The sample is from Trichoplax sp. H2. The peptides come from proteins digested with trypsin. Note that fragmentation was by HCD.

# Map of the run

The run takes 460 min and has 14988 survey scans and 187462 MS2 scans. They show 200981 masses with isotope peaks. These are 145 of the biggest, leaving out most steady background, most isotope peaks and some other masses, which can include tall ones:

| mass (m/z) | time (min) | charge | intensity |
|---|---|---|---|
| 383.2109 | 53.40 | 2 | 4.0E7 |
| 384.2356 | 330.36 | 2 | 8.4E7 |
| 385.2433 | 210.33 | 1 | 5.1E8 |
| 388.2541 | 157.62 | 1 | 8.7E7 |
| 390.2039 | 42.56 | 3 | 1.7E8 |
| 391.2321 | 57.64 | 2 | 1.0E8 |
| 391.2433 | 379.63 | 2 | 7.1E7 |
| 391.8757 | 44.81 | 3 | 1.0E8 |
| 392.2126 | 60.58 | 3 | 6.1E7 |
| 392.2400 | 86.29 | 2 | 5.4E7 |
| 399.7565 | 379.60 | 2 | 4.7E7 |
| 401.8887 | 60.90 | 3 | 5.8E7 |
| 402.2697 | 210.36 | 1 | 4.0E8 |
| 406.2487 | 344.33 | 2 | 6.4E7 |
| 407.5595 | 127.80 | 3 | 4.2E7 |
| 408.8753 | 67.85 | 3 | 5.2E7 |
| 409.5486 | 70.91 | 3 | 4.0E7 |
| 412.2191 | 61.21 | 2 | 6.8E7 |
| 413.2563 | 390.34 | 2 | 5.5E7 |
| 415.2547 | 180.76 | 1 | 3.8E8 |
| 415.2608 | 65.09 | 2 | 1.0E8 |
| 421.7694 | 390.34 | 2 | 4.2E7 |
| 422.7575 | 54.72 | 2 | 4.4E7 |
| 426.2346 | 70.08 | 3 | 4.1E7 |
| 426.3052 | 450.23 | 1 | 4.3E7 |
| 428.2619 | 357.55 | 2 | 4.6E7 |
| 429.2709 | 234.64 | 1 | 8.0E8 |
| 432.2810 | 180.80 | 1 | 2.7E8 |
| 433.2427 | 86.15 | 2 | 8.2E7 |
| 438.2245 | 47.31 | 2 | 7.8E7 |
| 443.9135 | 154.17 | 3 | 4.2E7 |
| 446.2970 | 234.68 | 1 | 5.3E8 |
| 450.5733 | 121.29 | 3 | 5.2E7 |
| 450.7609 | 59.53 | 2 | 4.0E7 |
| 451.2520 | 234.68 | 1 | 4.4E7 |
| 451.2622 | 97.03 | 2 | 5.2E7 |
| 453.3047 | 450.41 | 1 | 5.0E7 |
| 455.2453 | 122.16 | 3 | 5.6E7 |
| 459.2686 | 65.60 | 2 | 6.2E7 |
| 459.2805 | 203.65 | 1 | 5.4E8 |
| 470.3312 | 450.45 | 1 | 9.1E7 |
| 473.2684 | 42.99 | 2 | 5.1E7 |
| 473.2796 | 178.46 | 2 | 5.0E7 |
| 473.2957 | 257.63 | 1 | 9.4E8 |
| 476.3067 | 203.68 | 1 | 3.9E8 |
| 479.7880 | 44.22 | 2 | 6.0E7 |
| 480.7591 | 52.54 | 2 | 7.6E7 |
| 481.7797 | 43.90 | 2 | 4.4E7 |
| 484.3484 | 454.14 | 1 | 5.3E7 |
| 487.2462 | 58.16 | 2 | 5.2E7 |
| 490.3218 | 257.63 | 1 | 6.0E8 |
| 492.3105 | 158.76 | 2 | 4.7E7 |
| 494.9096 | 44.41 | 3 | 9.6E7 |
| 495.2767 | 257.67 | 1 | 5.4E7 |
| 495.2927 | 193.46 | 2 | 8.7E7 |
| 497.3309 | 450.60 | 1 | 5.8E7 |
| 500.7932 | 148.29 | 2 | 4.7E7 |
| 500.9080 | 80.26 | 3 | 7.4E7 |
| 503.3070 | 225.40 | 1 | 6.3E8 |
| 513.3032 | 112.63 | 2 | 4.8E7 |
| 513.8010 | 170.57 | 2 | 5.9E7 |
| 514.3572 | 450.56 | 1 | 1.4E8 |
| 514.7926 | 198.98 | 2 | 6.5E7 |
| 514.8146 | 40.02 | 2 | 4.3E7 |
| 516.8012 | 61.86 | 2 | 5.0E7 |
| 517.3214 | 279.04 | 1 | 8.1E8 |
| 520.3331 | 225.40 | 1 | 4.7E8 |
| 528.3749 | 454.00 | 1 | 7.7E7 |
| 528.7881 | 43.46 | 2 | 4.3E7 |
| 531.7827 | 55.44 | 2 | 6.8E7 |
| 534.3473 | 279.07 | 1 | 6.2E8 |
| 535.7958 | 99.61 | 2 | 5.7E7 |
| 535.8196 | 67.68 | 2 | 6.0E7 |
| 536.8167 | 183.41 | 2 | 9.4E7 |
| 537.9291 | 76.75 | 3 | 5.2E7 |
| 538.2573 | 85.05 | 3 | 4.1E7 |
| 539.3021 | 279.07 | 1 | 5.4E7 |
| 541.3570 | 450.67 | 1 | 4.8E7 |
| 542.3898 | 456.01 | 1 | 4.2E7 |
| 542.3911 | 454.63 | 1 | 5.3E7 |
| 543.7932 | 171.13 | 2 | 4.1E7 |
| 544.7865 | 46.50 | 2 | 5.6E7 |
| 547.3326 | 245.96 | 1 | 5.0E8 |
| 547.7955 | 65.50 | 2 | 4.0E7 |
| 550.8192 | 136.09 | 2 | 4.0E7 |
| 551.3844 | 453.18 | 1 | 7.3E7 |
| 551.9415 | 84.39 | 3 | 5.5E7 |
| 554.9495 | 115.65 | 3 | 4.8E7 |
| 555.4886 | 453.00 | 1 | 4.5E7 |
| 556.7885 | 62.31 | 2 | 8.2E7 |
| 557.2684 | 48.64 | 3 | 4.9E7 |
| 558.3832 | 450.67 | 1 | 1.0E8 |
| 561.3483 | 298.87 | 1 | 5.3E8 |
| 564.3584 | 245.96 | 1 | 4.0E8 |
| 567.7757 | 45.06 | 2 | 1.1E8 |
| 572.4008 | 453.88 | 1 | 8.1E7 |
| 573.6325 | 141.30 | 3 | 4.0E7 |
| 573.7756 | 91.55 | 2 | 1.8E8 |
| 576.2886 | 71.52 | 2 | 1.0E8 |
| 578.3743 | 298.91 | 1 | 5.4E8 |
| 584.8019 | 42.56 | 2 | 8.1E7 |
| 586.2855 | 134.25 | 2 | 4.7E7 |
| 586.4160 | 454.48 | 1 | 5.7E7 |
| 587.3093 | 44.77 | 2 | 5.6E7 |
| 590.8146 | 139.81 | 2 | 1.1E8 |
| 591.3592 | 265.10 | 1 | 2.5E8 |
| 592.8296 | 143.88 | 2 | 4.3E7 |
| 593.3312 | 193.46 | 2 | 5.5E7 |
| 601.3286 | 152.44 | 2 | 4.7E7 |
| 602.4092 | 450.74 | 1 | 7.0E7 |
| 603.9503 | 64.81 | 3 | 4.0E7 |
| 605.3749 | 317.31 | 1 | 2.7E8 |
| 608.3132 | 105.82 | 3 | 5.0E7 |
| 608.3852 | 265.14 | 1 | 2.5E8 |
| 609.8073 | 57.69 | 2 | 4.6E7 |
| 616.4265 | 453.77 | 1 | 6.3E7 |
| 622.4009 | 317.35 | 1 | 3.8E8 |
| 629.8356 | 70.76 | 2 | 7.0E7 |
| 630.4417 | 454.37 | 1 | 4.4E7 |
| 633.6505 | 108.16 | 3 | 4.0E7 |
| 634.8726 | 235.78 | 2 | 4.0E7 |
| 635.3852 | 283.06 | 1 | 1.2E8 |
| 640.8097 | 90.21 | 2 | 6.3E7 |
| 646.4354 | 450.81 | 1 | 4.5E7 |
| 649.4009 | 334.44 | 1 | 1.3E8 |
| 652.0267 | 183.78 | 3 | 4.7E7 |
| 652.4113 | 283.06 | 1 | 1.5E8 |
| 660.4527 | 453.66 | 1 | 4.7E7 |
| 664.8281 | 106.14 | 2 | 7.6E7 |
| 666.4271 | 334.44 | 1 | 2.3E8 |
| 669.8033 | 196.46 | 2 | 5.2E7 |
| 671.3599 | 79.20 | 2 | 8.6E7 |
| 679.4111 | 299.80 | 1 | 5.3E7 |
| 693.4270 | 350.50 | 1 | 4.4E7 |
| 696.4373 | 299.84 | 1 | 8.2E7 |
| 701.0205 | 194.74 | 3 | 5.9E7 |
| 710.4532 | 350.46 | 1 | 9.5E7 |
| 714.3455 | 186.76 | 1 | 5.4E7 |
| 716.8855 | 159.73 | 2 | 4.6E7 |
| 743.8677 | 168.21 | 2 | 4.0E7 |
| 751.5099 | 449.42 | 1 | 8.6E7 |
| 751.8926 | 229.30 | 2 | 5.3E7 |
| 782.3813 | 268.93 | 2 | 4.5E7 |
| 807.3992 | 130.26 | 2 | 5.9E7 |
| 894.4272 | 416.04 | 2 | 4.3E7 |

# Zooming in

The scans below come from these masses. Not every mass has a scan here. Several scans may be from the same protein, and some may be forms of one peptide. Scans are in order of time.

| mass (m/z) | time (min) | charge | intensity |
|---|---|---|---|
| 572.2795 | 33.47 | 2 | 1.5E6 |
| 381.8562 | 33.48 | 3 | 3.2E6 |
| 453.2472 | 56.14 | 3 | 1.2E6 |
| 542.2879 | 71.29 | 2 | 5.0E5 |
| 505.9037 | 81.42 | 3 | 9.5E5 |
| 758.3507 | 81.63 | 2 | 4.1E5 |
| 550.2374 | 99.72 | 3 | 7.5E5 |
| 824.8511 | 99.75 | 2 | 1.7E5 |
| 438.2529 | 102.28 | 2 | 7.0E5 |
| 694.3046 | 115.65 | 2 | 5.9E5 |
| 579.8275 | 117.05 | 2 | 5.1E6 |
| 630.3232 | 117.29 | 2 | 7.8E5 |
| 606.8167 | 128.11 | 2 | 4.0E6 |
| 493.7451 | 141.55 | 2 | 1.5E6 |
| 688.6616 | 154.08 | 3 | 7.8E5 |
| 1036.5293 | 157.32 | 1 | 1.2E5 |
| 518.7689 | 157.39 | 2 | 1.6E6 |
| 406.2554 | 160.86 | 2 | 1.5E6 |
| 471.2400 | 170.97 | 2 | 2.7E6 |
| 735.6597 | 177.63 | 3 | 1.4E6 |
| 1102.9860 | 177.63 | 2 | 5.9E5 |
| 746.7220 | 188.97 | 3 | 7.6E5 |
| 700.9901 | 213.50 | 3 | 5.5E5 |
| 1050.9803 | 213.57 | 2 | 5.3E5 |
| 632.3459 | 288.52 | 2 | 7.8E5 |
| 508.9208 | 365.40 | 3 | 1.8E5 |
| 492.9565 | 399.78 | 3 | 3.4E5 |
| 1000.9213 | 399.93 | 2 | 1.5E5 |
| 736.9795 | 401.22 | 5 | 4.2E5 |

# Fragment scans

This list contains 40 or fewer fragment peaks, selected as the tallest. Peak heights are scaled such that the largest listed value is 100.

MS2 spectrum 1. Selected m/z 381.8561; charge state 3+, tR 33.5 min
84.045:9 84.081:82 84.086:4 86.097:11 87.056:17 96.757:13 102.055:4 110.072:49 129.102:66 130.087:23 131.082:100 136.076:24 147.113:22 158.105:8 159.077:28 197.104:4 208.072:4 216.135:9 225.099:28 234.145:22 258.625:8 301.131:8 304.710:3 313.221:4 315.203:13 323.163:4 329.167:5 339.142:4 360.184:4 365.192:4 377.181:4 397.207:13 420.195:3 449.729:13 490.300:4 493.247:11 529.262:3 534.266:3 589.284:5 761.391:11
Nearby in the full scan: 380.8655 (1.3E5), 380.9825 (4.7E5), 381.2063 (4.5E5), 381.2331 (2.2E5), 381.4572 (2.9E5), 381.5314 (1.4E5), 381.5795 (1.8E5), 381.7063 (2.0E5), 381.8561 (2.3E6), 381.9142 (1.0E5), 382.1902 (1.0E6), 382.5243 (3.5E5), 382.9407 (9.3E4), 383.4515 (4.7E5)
Assignments: 131.082 a2, 84.081 imm(K-NH3), 129.102 y1-H2O, 110.072 imm(H), 225.099 internal SH, 159.077 b2, 136.076 imm(Y), 130.087 y1-NH3, 147.113 y1, 234.145 y2, 87.056 imm(N), 397.207 y3, 449.729 y7(2+), 493.247 y8(2+), 761.391 y6, 86.097 imm(L/I), 216.135 y2-H2O, 301.131 internal HY, 329.167 y8(3+), 339.142 internal SHN, 197.104 internal SH-CO, 365.192 internal HNL, 534.266 y4
Peptide call: SASHNLHYSK
Probability: 99%
Close rivals: none
Source protein: thioredoxin-dependent peroxiredoxin (TRIADDRAFT_37785, B3RX50, Trichoplax adhaerens)

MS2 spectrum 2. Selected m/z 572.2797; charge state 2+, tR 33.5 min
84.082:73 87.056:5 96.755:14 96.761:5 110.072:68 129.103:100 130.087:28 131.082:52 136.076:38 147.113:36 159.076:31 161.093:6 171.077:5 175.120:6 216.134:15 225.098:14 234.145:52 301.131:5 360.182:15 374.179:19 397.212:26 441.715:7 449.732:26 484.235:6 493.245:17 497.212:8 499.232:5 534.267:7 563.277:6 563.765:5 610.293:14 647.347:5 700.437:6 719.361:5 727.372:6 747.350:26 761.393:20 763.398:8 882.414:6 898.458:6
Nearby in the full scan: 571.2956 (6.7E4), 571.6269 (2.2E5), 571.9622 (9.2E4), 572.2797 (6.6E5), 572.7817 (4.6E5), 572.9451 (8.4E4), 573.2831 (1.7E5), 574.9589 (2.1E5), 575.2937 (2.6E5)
Same neutral mass as scan 1, at another charge and at about the same time. Shared peaks include scan 1's b2, y1, y2, y3, y4, y6, y7(2+) and y8(2+).
Assignments: 129.103 y1-H2O, 84.082 imm(K-NH3), 110.072 imm(H), 131.082 a2, 234.145 y2, 136.076 imm(Y), 147.113 y1, 159.076 b2, 130.087 y1-NH3, 747.350 b7, 449.732 y7(2+), 397.212 y3, 761.393 y6, 374.179 b7(2+), 493.245 y8(2+), 216.134 y2-H2O, 610.293 b6, 225.098 internal SH, 497.212 b5, 534.267 y4, 898.458 y7, 484.235 y8-H2O(2+), 563.277 precursor-H2O(2+), 647.347 y5, 87.056 imm(N), 301.131 internal HY, 563.765 precursor-NH3(2+), 499.232 b9(2+), 719.361 a7
Peptide call: SASHNLHYSK
Probability: 99%
Close rivals: none
Source protein: thioredoxin-dependent peroxiredoxin (TRIADDRAFT_37785, B3RX50, Trichoplax adhaerens)

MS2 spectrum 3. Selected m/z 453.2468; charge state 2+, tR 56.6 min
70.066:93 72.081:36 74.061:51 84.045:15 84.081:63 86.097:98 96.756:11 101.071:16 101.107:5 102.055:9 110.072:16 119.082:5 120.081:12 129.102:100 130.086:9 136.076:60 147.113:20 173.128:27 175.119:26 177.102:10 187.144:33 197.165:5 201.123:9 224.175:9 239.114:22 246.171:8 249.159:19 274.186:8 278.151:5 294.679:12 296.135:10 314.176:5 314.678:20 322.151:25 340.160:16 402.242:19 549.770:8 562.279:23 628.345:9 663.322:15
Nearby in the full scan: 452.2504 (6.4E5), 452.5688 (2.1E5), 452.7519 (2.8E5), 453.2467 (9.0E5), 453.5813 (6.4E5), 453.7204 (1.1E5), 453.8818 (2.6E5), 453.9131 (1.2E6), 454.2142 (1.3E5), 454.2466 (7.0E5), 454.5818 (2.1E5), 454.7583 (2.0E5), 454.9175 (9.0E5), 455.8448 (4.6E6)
Assignments: 129.102 y1-H2O, 86.097 imm(L/I), 84.081 imm(K-NH3), 147.113 y1, 314.678 b7(2+), 101.071 imm(Q), 84.045 imm(Q-NH3), 177.102 b4-H2O(2+), 628.345 b7, 130.086 y1-NH3, 101.107 a1, 278.151 y2, 314.176 b3
Peptide call: KQGGLGSMK
Probability: 90%
Close rivals: none
Source protein: thioredoxin-dependent peroxiredoxin (TRIADDRAFT_37785, B3RX50, Trichoplax adhaerens)

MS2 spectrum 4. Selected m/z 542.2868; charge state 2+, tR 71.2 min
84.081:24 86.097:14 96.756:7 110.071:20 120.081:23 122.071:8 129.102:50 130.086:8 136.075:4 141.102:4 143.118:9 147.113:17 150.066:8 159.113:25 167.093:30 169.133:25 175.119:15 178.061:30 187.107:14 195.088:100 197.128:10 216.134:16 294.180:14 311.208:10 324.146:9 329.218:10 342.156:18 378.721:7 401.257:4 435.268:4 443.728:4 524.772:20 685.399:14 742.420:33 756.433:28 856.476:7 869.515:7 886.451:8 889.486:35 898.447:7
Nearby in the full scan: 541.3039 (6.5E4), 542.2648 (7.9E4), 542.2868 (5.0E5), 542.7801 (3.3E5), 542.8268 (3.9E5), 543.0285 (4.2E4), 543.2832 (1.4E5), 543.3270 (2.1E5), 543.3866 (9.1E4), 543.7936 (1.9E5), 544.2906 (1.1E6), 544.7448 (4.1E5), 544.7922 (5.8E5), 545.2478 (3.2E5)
Assignments: 195.088 b2, 889.486 y8, 742.420 y7, 167.093 a2, 159.113 internal SV-CO, 120.081 imm(F), 110.071 imm(H), 342.156 b3, 175.119 y1, 685.399 y6, 86.097 imm(L/I), 187.107 internal SV, 324.146 b3-H2O
Peptide call: GHFGPINSVR
Probability: 75%
Close rivals: something else (confidence 25%)
Source protein: Eukaryotic translation initiation factor 3 subunit I (TRIADDRAFT_50764, B3S673, Trichoplax adhaerens), if the peptide is right

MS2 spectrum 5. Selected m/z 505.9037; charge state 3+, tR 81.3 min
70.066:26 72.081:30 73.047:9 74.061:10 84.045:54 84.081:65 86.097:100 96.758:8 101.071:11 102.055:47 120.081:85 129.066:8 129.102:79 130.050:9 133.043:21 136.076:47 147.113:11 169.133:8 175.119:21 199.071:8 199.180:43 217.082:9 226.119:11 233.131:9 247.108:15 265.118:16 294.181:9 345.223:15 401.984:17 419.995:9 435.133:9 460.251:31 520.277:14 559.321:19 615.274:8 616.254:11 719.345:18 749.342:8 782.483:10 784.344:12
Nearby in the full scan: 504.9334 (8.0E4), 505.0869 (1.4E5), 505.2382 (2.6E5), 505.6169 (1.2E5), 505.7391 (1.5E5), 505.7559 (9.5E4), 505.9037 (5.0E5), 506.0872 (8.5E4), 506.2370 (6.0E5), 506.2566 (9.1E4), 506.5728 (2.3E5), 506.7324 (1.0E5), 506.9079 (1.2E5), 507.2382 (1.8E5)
Assignments: nothing assigned
Peptide call: not identified

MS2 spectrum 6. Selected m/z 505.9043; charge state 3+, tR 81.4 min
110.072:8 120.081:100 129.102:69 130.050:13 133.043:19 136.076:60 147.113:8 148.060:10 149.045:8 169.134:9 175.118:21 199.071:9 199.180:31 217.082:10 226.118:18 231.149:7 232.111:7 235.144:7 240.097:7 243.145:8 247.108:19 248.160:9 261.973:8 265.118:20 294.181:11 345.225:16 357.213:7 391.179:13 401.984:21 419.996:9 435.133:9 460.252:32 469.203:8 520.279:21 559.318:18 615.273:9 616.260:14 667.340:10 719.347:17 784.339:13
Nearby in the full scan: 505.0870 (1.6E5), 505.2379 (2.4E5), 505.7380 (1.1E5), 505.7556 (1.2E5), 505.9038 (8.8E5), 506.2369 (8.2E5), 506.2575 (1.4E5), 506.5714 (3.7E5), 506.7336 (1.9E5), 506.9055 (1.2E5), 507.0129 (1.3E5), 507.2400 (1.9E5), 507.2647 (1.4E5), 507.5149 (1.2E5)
Assignments: 120.081 imm(F), 136.076 imm(Y), 520.279 b4, 616.260 y5-NH3, 130.050 y1-H2O, 391.179 y3, 667.340 b5, 148.060 y1, 615.273 y5-H2O, 357.213 b3
Peptide call: KLDYFSEQNKDE
Probability: 90%
Close rivals: none
Source protein: thioredoxin-dependent peroxiredoxin (TRIADDRAFT_37785, B3RX50, Trichoplax adhaerens)

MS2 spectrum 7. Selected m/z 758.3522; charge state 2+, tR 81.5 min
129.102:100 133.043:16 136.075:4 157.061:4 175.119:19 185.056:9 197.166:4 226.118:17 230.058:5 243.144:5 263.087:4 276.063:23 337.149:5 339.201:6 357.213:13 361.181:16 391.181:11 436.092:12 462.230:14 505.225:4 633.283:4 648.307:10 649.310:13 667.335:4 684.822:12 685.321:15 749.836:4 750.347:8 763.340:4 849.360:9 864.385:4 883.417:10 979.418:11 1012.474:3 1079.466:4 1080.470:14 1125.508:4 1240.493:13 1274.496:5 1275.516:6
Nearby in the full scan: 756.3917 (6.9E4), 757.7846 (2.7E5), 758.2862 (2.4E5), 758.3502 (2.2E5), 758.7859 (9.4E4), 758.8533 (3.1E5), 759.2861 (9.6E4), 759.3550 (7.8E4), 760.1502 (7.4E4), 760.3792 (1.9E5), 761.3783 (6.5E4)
Same neutral mass as scan 6, at another charge and at about the same time. Shared peaks include scan 6's b3, b5 and y3.
Assignments: 685.321 b11(2+) M+1, 357.213 b3, 684.822 b11(2+), 391.181 y3, 883.417 b7, 849.360 y7, 339.201 b3-H2O, 1274.496 y10, 136.075 imm(Y), 505.225 y4, 749.836 precursor-NH3(2+), 667.335 b5, 1125.508 b9, 633.283 y5, 263.087 y2
Peptide call: KLDYFSEQNKDE
Probability: 99%
Close rivals: none
Source protein: thioredoxin-dependent peroxiredoxin (TRIADDRAFT_37785, B3RX50, Trichoplax adhaerens)
Probable co-eluting peptide: C(cam)DC(cam)TNTDWTGER (2+, m/z 757.79): 175.119 y1, 276.063 b2, 361.181 y3, 436.092 b3, 462.230 y4, 648.307 y5, 864.385 y7, 1079.466 y9

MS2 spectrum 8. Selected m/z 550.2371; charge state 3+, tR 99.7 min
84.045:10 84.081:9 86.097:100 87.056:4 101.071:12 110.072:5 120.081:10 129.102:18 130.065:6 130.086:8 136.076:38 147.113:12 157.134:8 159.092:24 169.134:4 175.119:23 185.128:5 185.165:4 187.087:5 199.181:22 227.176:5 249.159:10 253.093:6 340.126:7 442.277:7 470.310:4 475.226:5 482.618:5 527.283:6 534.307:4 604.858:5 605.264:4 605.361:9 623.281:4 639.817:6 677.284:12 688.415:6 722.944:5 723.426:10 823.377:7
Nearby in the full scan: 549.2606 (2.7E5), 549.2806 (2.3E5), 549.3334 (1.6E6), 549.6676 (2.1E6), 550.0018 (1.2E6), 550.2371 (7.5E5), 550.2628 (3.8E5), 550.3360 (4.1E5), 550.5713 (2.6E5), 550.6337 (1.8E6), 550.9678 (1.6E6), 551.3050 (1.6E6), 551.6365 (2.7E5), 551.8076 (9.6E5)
Assignments: 136.076 imm(Y), 159.092 imm(W), 175.119 y1, 677.284 y6, 84.045 imm(E-H2O), 340.126 b3, 253.093 b2, 110.072 imm(H), 475.226 y4, 605.264 b6-H2O, 623.281 b6, 87.056 imm(N)
Peptide call: DHSPSVWYSDNGER
Probability: 90%
Close rivals: none
Source protein: Eukaryotic translation initiation factor 3 subunit I (TRIADDRAFT_50764, B3S673, Trichoplax adhaerens)

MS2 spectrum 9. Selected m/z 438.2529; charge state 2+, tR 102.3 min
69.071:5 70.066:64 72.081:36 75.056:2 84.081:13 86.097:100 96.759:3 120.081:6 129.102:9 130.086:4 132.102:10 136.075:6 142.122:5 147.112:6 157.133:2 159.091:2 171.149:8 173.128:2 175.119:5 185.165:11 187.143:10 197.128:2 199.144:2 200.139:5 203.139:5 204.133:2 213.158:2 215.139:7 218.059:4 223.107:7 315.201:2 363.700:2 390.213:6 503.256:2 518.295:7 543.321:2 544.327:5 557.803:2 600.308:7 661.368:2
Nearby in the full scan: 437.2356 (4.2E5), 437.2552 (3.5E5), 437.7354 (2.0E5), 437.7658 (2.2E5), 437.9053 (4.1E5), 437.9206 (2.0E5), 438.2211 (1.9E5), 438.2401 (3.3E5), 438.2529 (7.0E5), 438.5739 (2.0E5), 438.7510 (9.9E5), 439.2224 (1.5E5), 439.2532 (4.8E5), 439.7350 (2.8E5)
Assignments: 86.097 imm(L/I), 72.081 imm(V), 84.081 imm(K-NH3), 187.143 a2, 129.102 y1-H2O, 215.139 b2, 390.213 y3, 147.112 y1, 130.086 y1-NH3, 204.133 y2, 159.091 imm(W), 661.368 y6, 197.128 b2-H2O
Peptide call: ITTAVWGK
Probability: 35%
Close rivals: something else (confidence 65%)
Source protein: Eukaryotic translation initiation factor 3 subunit I (TRIADDRAFT_50764, B3S673, Trichoplax adhaerens), if the peptide is right

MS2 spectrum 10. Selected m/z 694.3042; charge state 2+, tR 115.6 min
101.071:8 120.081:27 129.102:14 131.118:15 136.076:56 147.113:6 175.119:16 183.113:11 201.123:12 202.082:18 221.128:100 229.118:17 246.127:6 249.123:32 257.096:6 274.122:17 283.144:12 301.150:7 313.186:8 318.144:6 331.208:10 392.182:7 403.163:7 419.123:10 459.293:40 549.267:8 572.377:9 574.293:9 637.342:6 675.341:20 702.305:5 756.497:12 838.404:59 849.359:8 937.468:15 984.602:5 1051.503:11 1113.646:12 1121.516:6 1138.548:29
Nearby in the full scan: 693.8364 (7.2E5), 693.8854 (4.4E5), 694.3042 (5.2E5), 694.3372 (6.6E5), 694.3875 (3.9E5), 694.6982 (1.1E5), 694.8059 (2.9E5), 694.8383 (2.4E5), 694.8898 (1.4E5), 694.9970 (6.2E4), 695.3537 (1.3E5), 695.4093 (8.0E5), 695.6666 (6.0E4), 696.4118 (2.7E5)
Assignments: 136.076 imm(Y), 120.081 imm(F), 229.118 b2, 201.123 a2, 101.071 imm(Q), 849.359 y7, 392.182 b3
Peptide call: LDYFSEQNKDE
Probability: 90%
Close rivals: none
Source protein: thioredoxin-dependent peroxiredoxin (TRIADDRAFT_37785, B3RX50, Trichoplax adhaerens)
Probable co-eluting peptide: TFSNVYTNEGVR (2+, m/z 693.84): 175.119 y1, 249.123 b2, 331.208 y3, 549.267 b5, 574.293 y5, 675.341 y6, 838.404 y7, 937.468 y8, 1138.548 y10

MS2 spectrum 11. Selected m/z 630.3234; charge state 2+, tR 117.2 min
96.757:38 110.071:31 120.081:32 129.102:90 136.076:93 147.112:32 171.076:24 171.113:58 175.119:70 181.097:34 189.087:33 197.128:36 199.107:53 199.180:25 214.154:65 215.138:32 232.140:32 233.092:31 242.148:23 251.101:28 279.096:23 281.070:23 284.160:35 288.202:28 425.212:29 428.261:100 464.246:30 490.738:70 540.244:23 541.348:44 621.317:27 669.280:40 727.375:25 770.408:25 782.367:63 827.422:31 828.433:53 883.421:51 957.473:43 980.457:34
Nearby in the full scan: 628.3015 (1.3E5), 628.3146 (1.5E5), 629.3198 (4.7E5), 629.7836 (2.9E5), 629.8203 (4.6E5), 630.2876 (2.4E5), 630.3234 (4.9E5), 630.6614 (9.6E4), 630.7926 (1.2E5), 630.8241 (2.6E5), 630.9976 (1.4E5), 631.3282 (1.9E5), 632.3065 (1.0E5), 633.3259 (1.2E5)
Assignments: 428.261 y4, 175.119 y1, 214.154 a2, 541.348 y5, 232.140 y2, 621.317 precursor-H2O(2+), 770.408 y7, 242.148 b2
Peptide call: QITM(ox)NDLPVGR
Probability: 99%
Close rivals: none
Source protein: thioredoxin-dependent peroxiredoxin (TRIADDRAFT_37785, B3RX50, Trichoplax adhaerens)

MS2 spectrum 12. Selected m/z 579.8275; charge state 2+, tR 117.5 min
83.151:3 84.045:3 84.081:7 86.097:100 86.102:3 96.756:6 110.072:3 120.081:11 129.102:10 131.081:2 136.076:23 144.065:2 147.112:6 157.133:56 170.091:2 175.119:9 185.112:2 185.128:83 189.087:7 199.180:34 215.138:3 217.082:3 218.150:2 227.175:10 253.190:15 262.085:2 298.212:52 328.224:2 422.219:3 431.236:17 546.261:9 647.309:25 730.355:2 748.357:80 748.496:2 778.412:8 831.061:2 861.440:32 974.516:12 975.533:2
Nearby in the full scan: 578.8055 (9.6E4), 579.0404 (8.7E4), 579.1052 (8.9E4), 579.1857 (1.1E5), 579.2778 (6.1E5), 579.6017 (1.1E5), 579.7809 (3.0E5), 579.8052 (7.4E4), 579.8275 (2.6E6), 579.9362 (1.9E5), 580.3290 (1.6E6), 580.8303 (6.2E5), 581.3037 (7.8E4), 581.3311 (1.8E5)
Assignments: 86.097 imm(L/I), 185.128 b2, 748.357 y6, 157.133 a2, 298.212 b3, 199.180 internal LL-CO, 861.440 y7, 647.309 y5, 431.236 y3, 974.516 y8, 227.175 internal LL, 175.119 y1, 546.261 y4, 189.087 internal TD-CO, 215.138 internal IT, 217.082 internal TD, 422.219 y7-H2O(2+), 84.045 imm(Q-NH3), 328.224 internal LIT
Peptide call: ALLITTDQQR
Probability: 99%
Close rivals: none
Source protein: Eukaryotic translation initiation factor 3 subunit I (TRIADDRAFT_50764, B3S673, Trichoplax adhaerens)

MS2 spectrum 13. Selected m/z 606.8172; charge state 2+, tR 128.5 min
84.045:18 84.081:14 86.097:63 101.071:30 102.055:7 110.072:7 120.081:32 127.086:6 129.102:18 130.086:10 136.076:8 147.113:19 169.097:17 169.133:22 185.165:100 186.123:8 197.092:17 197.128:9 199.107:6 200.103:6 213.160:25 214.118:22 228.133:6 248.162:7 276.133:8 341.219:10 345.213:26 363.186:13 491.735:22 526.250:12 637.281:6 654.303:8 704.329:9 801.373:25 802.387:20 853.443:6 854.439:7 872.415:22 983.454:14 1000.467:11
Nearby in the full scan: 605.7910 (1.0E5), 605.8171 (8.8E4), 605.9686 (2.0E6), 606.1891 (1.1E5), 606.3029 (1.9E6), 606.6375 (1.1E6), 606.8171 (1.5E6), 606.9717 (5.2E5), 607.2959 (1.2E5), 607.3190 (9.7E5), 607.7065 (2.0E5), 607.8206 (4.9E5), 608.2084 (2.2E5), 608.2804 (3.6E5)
Assignments: 185.165 a2, 86.097 imm(L/I), 120.081 imm(F), 101.071 imm(Q), 213.160 b2, 801.373 y6, 491.735 y8-H2O(2+), 872.415 y7, 147.113 y1, 129.102 y1-H2O, 84.045 imm(Q-NH3), 84.081 imm(K-NH3), 983.454 y8-NH3, 363.186 y3, 526.250 y4, 1000.467 y8, 130.086 y1-NH3, 341.219 b3, 654.303 y5, 136.076 imm(Y), 276.133 internal FQ, 200.103 internal QA, 228.133 internal VQ, 637.281 y5-NH3
Peptide call: LVQAFQYTDK
Probability: 99%
Close rivals: none
Source protein: thioredoxin-dependent peroxiredoxin (TRIADDRAFT_37785, B3RX50, Trichoplax adhaerens)

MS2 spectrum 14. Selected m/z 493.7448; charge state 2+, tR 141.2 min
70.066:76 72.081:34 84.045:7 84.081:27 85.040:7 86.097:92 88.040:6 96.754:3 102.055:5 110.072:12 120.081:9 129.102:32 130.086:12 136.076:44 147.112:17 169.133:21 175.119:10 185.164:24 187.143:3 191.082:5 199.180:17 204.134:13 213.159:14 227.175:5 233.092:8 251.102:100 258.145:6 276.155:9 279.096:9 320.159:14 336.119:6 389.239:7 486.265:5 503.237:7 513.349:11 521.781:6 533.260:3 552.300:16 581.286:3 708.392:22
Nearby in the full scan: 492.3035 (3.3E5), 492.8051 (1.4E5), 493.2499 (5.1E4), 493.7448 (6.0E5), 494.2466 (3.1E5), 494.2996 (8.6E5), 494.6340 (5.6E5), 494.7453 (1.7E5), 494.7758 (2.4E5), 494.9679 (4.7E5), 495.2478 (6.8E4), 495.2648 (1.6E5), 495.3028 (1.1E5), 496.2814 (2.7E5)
Assignments: 251.102 a2, 86.097 imm(L/I), 136.076 imm(Y), 72.081 imm(V), 129.102 y1-H2O, 84.081 imm(K-NH3), 708.392 y6, 147.112 y1, 552.300 y4, 320.159 internal YGV, 130.086 y1-NH3, 279.096 b2, 276.155 y2, 84.045 imm(E-H2O), 389.239 y3, 88.040 a1, 336.119 b3, 258.145 y2-H2O, 102.055 imm(E)
Peptide call: DYGVYLEK
Probability: 99%
Close rivals: none
Source protein: thioredoxin-dependent peroxiredoxin (TRIADDRAFT_37785, B3RX50, Trichoplax adhaerens)

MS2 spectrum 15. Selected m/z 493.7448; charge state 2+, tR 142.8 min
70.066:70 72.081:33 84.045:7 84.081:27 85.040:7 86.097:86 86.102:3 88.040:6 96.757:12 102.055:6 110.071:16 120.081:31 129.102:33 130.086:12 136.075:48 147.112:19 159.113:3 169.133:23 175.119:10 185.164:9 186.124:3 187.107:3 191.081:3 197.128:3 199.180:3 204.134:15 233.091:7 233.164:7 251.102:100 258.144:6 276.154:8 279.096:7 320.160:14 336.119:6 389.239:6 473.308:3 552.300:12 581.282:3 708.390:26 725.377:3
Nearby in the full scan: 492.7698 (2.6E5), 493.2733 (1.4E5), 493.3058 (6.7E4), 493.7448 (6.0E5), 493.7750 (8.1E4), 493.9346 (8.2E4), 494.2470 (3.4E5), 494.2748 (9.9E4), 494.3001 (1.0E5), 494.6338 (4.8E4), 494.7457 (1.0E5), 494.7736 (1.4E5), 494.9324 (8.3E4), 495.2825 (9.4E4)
Same precursor as scan 14, but 2 min later. Shared peaks include that scan's b2, b3, y1, y2, y3, y4 and y6.
Assignments: 251.102 a2, 86.097 imm(L/I), 136.075 imm(Y), 72.081 imm(V), 129.102 y1-H2O, 84.081 imm(K-NH3), 708.390 y6, 147.112 y1, 320.160 internal YGV, 552.300 y4, 130.086 y1-NH3, 276.154 y2, 279.096 b2, 84.045 imm(E-H2O), 88.040 a1, 258.144 y2-H2O, 336.119 b3, 102.055 imm(E), 389.239 y3
Peptide call: DYGVYLEK
Probability: 99%
Close rivals: none
Source protein: thioredoxin-dependent peroxiredoxin (TRIADDRAFT_37785, B3RX50, Trichoplax adhaerens)

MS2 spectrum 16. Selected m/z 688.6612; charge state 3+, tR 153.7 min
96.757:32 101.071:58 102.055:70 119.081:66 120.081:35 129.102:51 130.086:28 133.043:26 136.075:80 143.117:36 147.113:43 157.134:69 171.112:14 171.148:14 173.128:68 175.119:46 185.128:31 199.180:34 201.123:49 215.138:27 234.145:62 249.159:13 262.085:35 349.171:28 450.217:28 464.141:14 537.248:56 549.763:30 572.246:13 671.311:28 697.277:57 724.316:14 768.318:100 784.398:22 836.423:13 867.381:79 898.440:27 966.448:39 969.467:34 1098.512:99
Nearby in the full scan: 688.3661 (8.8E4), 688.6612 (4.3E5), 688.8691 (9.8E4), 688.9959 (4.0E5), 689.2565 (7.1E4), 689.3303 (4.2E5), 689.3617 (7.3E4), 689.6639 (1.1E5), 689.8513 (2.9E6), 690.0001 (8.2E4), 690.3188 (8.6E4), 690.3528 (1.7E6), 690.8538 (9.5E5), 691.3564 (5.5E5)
Assignments: 768.318 y7, 1098.512 b10, 867.381 y8, 102.055 imm(E), 157.134 internal AI-CO, 234.145 y2, 697.277 y6, 537.248 y5, 129.102 y1-H2O, 147.113 y1, 966.448 y9, 143.117 internal VA-CO, 120.081 imm(F), 969.467 b9, 185.128 internal AI, 549.763 b10(2+), 349.171 y3, 671.311 b6, 450.217 y4, 130.086 y1-NH3, 898.440 b8, 133.043 imm(C(cam)), 784.398 b7, 464.141 internal C(cam)STD, 171.112 internal VA
Peptide call: VSEFHAINAEVVAC(cam)STDSK
Probability: 99%
Close rivals: none
Source protein: thioredoxin-dependent peroxiredoxin (TRIADDRAFT_37785, B3RX50, Trichoplax adhaerens)

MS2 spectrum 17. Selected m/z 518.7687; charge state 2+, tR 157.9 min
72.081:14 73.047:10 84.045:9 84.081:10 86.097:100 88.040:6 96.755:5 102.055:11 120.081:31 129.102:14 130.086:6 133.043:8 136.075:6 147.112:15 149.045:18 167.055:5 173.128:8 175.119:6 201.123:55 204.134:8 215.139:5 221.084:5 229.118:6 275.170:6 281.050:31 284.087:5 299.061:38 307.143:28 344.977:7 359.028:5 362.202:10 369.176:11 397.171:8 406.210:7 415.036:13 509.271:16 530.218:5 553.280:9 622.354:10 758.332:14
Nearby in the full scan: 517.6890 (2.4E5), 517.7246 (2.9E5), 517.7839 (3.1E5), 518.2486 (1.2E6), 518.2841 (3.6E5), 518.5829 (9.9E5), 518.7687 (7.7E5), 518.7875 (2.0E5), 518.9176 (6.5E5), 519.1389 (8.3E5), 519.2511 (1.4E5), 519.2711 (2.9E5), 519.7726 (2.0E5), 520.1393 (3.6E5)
Assignments: 86.097 imm(L/I), 120.081 imm(F), 509.271 y5, 147.112 y1, 129.102 y1-H2O, 102.055 a1, 362.202 y4, 622.354 y6, 84.081 imm(K-NH3), 84.045 imm(E-H2O), 397.171 b4-H2O, 204.134 y2, 130.086 y1-NH3, 88.040 imm(D), 275.170 y3, 284.087 b3-H2O
Peptide call: EGDLLFSAGK
Probability: 99%
Close rivals: none
Source protein: Eukaryotic translation initiation factor 3 subunit I (TRIADDRAFT_50764, B3S673, Trichoplax adhaerens)

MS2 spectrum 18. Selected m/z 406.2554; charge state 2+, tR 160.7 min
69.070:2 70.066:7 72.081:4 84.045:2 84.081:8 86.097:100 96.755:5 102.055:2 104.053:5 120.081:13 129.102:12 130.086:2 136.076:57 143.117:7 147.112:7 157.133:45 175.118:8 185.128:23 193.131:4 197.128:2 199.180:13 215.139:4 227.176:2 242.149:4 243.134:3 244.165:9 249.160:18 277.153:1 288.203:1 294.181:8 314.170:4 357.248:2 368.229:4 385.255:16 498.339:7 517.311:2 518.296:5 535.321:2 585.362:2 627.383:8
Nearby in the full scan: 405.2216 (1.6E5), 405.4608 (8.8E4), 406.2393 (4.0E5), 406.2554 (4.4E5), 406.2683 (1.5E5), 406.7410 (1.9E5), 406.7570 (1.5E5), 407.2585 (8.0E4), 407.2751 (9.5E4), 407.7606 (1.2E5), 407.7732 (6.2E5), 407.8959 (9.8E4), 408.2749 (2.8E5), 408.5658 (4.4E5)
Assignments: 86.097 imm(L/I), 385.255 y3, 175.118 y1, 70.066 imm(P), 498.339 y4, 368.229 y3-NH3, 314.170 b3, 215.139 a2, 243.134 b2, 84.045 imm(E-H2O), 102.055 imm(E), 288.203 y2
Peptide call: IEALPIR
Probability: 95%
Close rivals: none
Source protein: Deacetylase sirtuin-type domain-containing protein (TRIADDRAFT_52084, B3RLQ5, Trichoplax adhaerens)

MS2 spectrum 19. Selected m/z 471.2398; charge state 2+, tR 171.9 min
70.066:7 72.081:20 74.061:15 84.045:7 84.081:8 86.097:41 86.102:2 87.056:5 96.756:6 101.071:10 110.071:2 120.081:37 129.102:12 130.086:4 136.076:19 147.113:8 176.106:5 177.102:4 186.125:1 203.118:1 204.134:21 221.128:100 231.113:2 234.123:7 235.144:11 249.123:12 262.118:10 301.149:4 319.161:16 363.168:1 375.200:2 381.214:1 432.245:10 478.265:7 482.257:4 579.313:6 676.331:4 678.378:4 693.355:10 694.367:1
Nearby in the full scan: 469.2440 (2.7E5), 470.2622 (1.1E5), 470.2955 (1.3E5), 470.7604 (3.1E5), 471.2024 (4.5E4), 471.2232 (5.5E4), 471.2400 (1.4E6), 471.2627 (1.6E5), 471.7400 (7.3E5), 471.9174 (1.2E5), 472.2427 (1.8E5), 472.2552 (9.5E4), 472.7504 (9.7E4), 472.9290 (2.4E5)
Assignments: 221.128 a2, 86.097 imm(L/I), 120.081 imm(F), 74.061 a1, 129.102 y1-H2O, 249.123 b2, 693.355 y6, 262.118 internal FN, 84.081 imm(K-NH3), 147.113 y1, 234.123 internal FN-CO, 579.313 y5, 87.056 imm(N), 130.086 y1-NH3, 676.331 y6-NH3, 231.113 b2-H2O, 363.168 b3
Peptide call: TFNGDFIK
Probability: 80%
Close rivals: something else (confidence 20%)
Source protein: Deacetylase sirtuin-type domain-containing protein (TRIADDRAFT_52084, B3RLQ5, Trichoplax adhaerens), if the peptide is right

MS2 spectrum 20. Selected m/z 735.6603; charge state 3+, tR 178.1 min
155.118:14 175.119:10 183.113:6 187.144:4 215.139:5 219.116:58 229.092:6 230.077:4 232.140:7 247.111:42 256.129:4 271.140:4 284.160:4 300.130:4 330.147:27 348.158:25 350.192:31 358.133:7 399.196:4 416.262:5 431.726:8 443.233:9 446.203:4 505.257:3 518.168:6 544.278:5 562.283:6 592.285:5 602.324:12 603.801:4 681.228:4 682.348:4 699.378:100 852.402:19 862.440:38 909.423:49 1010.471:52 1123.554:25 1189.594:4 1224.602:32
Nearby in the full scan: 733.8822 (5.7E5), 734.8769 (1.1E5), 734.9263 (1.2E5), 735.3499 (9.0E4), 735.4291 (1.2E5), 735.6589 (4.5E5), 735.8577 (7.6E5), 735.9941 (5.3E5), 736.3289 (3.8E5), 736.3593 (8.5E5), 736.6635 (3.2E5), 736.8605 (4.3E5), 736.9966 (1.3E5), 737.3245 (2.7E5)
Assignments: 699.378 y6, 862.440 y7, 350.192 y6(2+), 602.324 y5, 175.119 y1, 431.726 y7(2+), 358.133 b3, 518.168 b4, 229.092 internal GGN, 416.262 y3, 682.348 y6-NH3, 300.130 internal AGGN, 271.140 internal GNV, 681.228 b5, 1189.594 y11, 230.077 b2
Peptide call: NDQC(cam)YTYAGGNVYPGEQLR
Probability: 99%
Close rivals: none
Source protein: thioredoxin-dependent peroxiredoxin (TRIADDRAFT_37785, B3RX50, Trichoplax adhaerens)

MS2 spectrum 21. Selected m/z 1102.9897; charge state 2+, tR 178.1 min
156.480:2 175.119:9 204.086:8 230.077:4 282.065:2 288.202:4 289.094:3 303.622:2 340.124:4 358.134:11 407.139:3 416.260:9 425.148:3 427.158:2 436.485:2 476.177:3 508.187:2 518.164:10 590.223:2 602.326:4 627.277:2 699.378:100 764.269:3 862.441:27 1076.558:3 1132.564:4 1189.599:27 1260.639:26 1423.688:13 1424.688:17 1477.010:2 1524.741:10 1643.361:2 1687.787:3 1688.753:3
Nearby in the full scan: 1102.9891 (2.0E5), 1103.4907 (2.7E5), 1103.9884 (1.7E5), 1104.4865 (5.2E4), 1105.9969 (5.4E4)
Same neutral mass as scan 20, in a different charge state and at about the same time. Shared peaks include scan 20's b3, b4, y1, y3, y5, y6, y7 and y11.
Assignments: 699.378 y6, 1189.599 y11, 862.441 y7, 1260.639 y12, 1424.688 y13 M+1, 1423.688 y13, 358.134 b3, 518.164 b4, 1524.741 y14, 175.119 y1, 416.260 y3, 230.077 b2, 288.202 y2, 340.124 b3-H2O, 1132.564 y10, 602.326 y5, 407.139 internal C(cam)YT-H2O, 764.269 b6-H2O, 1687.787 y15, 289.094 internal QC(cam), 425.148 internal C(cam)YT
Peptide call: NDQC(cam)YTYAGGNVYPGEQLR
Probability: 99%
Close rivals: none
Source protein: thioredoxin-dependent peroxiredoxin (TRIADDRAFT_37785, B3RX50, Trichoplax adhaerens)

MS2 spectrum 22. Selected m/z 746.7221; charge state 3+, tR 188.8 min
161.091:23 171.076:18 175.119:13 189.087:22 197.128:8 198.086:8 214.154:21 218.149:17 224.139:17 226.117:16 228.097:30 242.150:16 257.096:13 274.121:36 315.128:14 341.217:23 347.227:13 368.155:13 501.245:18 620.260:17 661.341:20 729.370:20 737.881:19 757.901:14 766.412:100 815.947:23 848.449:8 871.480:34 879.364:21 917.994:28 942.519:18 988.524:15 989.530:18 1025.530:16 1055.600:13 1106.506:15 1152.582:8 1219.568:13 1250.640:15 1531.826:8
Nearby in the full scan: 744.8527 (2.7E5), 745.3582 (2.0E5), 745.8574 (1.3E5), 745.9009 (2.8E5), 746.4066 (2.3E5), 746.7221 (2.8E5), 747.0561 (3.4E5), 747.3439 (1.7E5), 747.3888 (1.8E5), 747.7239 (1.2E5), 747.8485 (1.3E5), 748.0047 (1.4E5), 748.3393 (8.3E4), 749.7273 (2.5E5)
Assignments: 226.117 b4(2+), 848.449 y9
Peptide call: DHVVLGGGQEAIDVTTTAAQAGK
Probability: 60%
Close rivals: something else (confidence 40%)
Source protein: Eukaryotic translation initiation factor 3 subunit I (TRIADDRAFT_50764, B3S673, Trichoplax adhaerens), if the peptide is right

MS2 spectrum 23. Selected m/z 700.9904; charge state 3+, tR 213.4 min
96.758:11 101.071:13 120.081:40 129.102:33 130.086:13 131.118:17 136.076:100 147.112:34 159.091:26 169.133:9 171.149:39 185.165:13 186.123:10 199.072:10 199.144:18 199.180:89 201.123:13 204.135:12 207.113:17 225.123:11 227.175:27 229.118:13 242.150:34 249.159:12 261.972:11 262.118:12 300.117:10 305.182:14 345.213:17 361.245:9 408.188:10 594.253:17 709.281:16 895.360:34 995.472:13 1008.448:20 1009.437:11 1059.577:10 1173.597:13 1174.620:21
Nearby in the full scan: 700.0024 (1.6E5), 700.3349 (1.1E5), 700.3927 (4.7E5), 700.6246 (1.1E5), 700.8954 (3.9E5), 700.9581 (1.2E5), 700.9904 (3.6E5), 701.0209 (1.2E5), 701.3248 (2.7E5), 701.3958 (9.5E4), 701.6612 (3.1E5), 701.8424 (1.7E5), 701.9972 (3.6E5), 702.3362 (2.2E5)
Assignments: 136.076 imm(Y), 199.180 internal II-CO, 171.149 a2, 895.360 y7, 147.112 y1, 129.102 y1-H2O, 227.175 internal II, 159.091 imm(W), 1008.448 y8, 199.144 b2, 594.253 y5, 709.281 y6, 305.182 y3, 130.086 y1-NH3, 201.123 internal VT, 204.135 y2, 186.123 y2-H2O
Peptide call: VVTGSGDNSYIIWDC(cam)ETGK
Probability: 90%
Close rivals: none
Source protein: Eukaryotic translation initiation factor 3 subunit I (TRIADDRAFT_50764, B3S673, Trichoplax adhaerens)

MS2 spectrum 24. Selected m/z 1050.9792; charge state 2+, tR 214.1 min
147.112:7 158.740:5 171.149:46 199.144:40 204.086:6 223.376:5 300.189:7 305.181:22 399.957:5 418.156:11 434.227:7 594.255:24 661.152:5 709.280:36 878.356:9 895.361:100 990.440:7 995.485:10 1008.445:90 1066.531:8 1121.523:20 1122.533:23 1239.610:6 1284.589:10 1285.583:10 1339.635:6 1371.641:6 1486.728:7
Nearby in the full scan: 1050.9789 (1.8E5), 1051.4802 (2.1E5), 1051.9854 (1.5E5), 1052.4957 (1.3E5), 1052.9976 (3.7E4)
Same neutral mass as scan 23, at another charge. Recurring here: scan 23's b2, y1, y3, y5, y6, y7 and y8.
Assignments: 895.361 y7, 1008.445 y8, 171.149 a2, 199.144 b2, 709.280 y6, 594.255 y5, 1122.533 y9 M+1, 305.181 y3, 1121.523 y9, 1285.583 y10 M+1, 1284.589 y10, 147.112 y1, 434.227 y4, 300.189 b3, 990.440 y8-H2O
Peptide call: VVTGSGDNSYIIWDC(cam)ETGK
Probability: 99%
Close rivals: none
Source protein: Eukaryotic translation initiation factor 3 subunit I (TRIADDRAFT_50764, B3S673, Trichoplax adhaerens)

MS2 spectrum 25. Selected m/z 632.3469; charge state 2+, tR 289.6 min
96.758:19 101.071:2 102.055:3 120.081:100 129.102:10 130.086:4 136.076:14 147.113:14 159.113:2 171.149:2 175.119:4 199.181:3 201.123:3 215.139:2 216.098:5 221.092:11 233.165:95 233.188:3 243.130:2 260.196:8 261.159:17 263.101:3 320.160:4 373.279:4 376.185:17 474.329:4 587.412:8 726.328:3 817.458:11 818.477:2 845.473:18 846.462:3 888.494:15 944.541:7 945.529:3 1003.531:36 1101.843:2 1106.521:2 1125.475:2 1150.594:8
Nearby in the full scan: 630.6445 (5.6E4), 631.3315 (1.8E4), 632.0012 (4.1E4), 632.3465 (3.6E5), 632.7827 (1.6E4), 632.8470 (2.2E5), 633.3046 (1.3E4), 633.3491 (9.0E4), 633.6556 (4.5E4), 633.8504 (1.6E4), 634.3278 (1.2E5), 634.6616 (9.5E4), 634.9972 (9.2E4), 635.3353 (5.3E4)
Assignments: 120.081 imm(F), 233.165 a2, 1003.531 y9, 376.185 b3, 261.159 b2, 888.494 y8, 147.113 y1, 817.458 y7, 129.102 y1-H2O, 260.196 y2, 1150.594 y10, 587.412 y5, 373.279 y3, 130.086 y1-NH3, 474.329 y4, 263.101 internal FD, 215.139 internal LT
Peptide call: LFDADDLTLLK
Probability: 99%
Close rivals: none
Source protein: Eukaryotic translation initiation factor 3 subunit I (TRIADDRAFT_50764, B3S673, Trichoplax adhaerens)

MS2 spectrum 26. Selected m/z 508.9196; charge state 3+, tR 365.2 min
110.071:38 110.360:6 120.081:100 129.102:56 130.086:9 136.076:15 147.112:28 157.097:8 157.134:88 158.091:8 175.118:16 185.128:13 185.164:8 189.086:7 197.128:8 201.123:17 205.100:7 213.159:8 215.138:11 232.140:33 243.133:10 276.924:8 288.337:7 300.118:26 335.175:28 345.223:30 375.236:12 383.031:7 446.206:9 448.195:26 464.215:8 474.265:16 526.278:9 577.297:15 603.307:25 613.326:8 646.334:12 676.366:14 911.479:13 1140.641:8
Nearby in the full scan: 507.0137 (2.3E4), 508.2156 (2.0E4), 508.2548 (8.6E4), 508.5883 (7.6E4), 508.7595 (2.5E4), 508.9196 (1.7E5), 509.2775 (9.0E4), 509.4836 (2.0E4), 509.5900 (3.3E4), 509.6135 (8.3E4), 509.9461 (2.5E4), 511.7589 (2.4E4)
Assignments: 120.081 imm(F), 110.071 imm(H), 232.140 y2, 345.223 y3, 448.195 b3, 603.307 y5, 474.265 y4, 175.118 y1, 136.076 imm(Y), 646.334 b5, 215.138 internal EI-CO, 243.133 internal EI, 158.091 y1-NH3
Peptide call: FYHVVFEEEIGR
Probability: 98%
Close rivals: none
Source protein: Eukaryotic translation initiation factor 3 subunit I (TRIADDRAFT_50764, B3S673, Trichoplax adhaerens)

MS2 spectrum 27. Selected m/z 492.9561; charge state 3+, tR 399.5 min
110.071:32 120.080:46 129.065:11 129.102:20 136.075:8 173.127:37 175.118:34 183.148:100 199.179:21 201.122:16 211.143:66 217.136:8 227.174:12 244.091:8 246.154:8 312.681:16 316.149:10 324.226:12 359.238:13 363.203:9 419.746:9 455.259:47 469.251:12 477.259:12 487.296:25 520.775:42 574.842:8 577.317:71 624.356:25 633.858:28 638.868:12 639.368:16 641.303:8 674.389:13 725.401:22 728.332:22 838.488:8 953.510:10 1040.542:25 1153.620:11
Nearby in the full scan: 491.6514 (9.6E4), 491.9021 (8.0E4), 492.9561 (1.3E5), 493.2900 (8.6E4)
Assignments: 183.148 a2, 577.317 y10(2+), 211.143 b2, 455.259 y12(3+), 520.775 y9(2+), 173.127 internal LS-CO, 175.118 y1, 110.071 imm(H), 633.858 y11(2+), 1040.542 y9, 487.296 y4, 624.356 y5, 725.401 y6, 199.179 internal LL-CO, 201.122 internal LS, 639.368 b6, 312.681 y5(2+), 359.238 y3, 477.259 y8(2+), 324.226 b3, 227.174 internal LL, 1153.620 y10, 316.149 internal LSD, 953.510 y8, 419.746 y7(2+), 363.203 y6(2+), 246.154 y2, 838.488 y7
Peptide call: IPLLSDITHQIAR
Probability: 99%
Close rivals: none
Source protein: thioredoxin-dependent peroxiredoxin (TRIADDRAFT_37785, B3RX50, Trichoplax adhaerens)

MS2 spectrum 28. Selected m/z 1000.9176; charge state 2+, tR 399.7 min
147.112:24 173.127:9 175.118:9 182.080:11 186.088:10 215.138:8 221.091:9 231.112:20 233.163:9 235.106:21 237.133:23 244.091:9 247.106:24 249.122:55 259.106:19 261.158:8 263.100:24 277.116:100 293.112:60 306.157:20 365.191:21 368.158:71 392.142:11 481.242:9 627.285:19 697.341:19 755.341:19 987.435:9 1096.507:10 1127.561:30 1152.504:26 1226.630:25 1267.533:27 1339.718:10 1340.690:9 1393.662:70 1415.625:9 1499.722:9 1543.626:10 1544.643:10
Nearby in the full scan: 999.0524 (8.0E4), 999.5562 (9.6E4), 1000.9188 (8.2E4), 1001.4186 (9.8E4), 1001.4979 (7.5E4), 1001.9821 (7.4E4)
Assignments: 293.112 y2-H2O, 1267.533 b10, 1152.504 b9, 237.133 b2, 365.191 b3, 755.341 b6, 627.285 b5, 392.142 internal DFE, 182.080 y1, 1543.626 b12
Peptide call: VHQFDQSYFDFEFEY
Probability: 99%
Close rivals: none
Source protein: Eukaryotic translation initiation factor 3 subunit I (TRIADDRAFT_50764, B3S673, Trichoplax adhaerens)

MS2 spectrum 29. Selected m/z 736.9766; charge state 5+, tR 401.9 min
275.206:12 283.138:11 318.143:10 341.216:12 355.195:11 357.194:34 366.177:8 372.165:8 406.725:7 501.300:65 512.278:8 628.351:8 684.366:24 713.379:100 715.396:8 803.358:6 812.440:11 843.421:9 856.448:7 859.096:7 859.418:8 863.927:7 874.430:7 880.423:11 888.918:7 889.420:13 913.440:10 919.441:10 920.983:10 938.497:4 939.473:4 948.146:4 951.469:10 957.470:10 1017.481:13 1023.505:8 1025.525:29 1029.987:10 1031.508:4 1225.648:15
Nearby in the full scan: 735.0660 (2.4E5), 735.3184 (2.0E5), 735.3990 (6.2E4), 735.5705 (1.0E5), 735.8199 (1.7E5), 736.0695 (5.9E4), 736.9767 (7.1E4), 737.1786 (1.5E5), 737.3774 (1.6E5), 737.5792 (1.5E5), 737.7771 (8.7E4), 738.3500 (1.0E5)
Assignments: 713.379 y6, 501.300 y4, 357.194 y6(2+), 889.420 b15(2+) M+1, 275.206 y2, 341.216 b3, 812.440 y7, 355.195 internal PEK, 283.138 internal PAN, 919.441 b25(3+), 1029.987 b18(2+), 372.165 internal ANW, 888.918 b15(2+), 406.725 y7(2+)
Peptide call: LVQAFQYTDKHGEVC(cam)PANWKPGGATIVPDPEKK
Probability: 90%
Close rivals: none
Source protein: thioredoxin-dependent peroxiredoxin (TRIADDRAFT_37785, B3RX50, Trichoplax adhaerens)

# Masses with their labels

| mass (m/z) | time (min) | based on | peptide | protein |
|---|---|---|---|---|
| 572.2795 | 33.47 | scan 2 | SASHNLHYSK | thioredoxin-dependent peroxiredoxin (B3RX50) |
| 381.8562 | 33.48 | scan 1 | SASHNLHYSK | thioredoxin-dependent peroxiredoxin (B3RX50) |
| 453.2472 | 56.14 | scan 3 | KQGGLGSMK | thioredoxin-dependent peroxiredoxin (B3RX50) |
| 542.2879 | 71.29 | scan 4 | GHFGPINSVR (uncertain) | Eukaryotic translation initiation factor 3 subunit I (B3S673), if the peptide is right |
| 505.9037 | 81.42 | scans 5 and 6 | KLDYFSEQNKDE | thioredoxin-dependent peroxiredoxin (B3RX50) |
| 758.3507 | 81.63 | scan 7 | KLDYFSEQNKDE | thioredoxin-dependent peroxiredoxin (B3RX50) |
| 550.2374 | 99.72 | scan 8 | DHSPSVWYSDNGER | Eukaryotic translation initiation factor 3 subunit I (B3S673) |
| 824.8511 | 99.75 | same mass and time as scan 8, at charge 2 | DHSPSVWYSDNGER | Eukaryotic translation initiation factor 3 subunit I (B3S673) |
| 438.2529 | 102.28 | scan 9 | ITTAVWGK (only a guess) | Eukaryotic translation initiation factor 3 subunit I (B3S673), if the peptide is right |
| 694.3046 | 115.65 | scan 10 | LDYFSEQNKDE | thioredoxin-dependent peroxiredoxin (B3RX50) |
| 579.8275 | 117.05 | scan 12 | ALLITTDQQR | Eukaryotic translation initiation factor 3 subunit I (B3S673) |
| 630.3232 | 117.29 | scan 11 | QITM(ox)NDLPVGR | thioredoxin-dependent peroxiredoxin (B3RX50) |
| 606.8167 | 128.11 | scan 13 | LVQAFQYTDK | thioredoxin-dependent peroxiredoxin (B3RX50) |
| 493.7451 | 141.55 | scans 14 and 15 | DYGVYLEK | thioredoxin-dependent peroxiredoxin (B3RX50) |
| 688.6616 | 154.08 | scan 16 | VSEFHAINAEVVAC(cam)STDSK | thioredoxin-dependent peroxiredoxin (B3RX50) |
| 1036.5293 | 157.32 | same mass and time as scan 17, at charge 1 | EGDLLFSAGK | Eukaryotic translation initiation factor 3 subunit I (B3S673) |
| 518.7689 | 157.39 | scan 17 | EGDLLFSAGK | Eukaryotic translation initiation factor 3 subunit I (B3S673) |
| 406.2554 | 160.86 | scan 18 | IEALPIR | Deacetylase sirtuin-type domain-containing protein (B3RLQ5) |
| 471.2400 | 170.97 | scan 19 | TFNGDFIK (uncertain) | Deacetylase sirtuin-type domain-containing protein (B3RLQ5), if the peptide is right |
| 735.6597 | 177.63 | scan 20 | NDQC(cam)YTYAGGNVYPGEQLR | thioredoxin-dependent peroxiredoxin (B3RX50) |
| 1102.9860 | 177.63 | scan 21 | NDQC(cam)YTYAGGNVYPGEQLR | thioredoxin-dependent peroxiredoxin (B3RX50) |
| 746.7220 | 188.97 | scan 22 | DHVVLGGGQEAIDVTTTAAQAGK (uncertain) | Eukaryotic translation initiation factor 3 subunit I (B3S673), if the peptide is right |
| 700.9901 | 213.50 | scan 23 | VVTGSGDNSYIIWDC(cam)ETGK | Eukaryotic translation initiation factor 3 subunit I (B3S673) |
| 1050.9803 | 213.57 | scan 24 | VVTGSGDNSYIIWDC(cam)ETGK | Eukaryotic translation initiation factor 3 subunit I (B3S673) |
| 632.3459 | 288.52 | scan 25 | LFDADDLTLLK | Eukaryotic translation initiation factor 3 subunit I (B3S673) |
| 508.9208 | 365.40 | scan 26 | FYHVVFEEEIGR | Eukaryotic translation initiation factor 3 subunit I (B3S673) |
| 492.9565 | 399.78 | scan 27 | IPLLSDITHQIAR | thioredoxin-dependent peroxiredoxin (B3RX50) |
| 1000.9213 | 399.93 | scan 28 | VHQFDQSYFDFEFEY | Eukaryotic translation initiation factor 3 subunit I (B3S673) |
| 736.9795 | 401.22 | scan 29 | LVQAFQYTDKHGEVC(cam)PANWKPGGATIVPDPEKK | thioredoxin-dependent peroxiredoxin (B3RX50) |

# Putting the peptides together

- Scans 1, 2, 3, 6, 7, 10, 11, 13, 14, 15, 16, 20, 21, 27 and 29: 11 peptides of thioredoxin-dependent peroxiredoxin (TRIADDRAFT_37785, B3RX50, Trichoplax adhaerens). These scans cover residues 22-50, 107-125, 137-166, 185-195 and 203-246 of its 246 residues.
- Scans 8, 12, 17, 23, 24, 25, 26 and 28: 7 peptides of Eukaryotic translation initiation factor 3 subunit I (TRIADDRAFT_50764, B3S673, Trichoplax adhaerens). These scans cover residues 21-44, 65-83, 105-114, 214-224, 269-280 and 311-325 of its 325 residues. Scans 4, 9 and 22 may belong here too.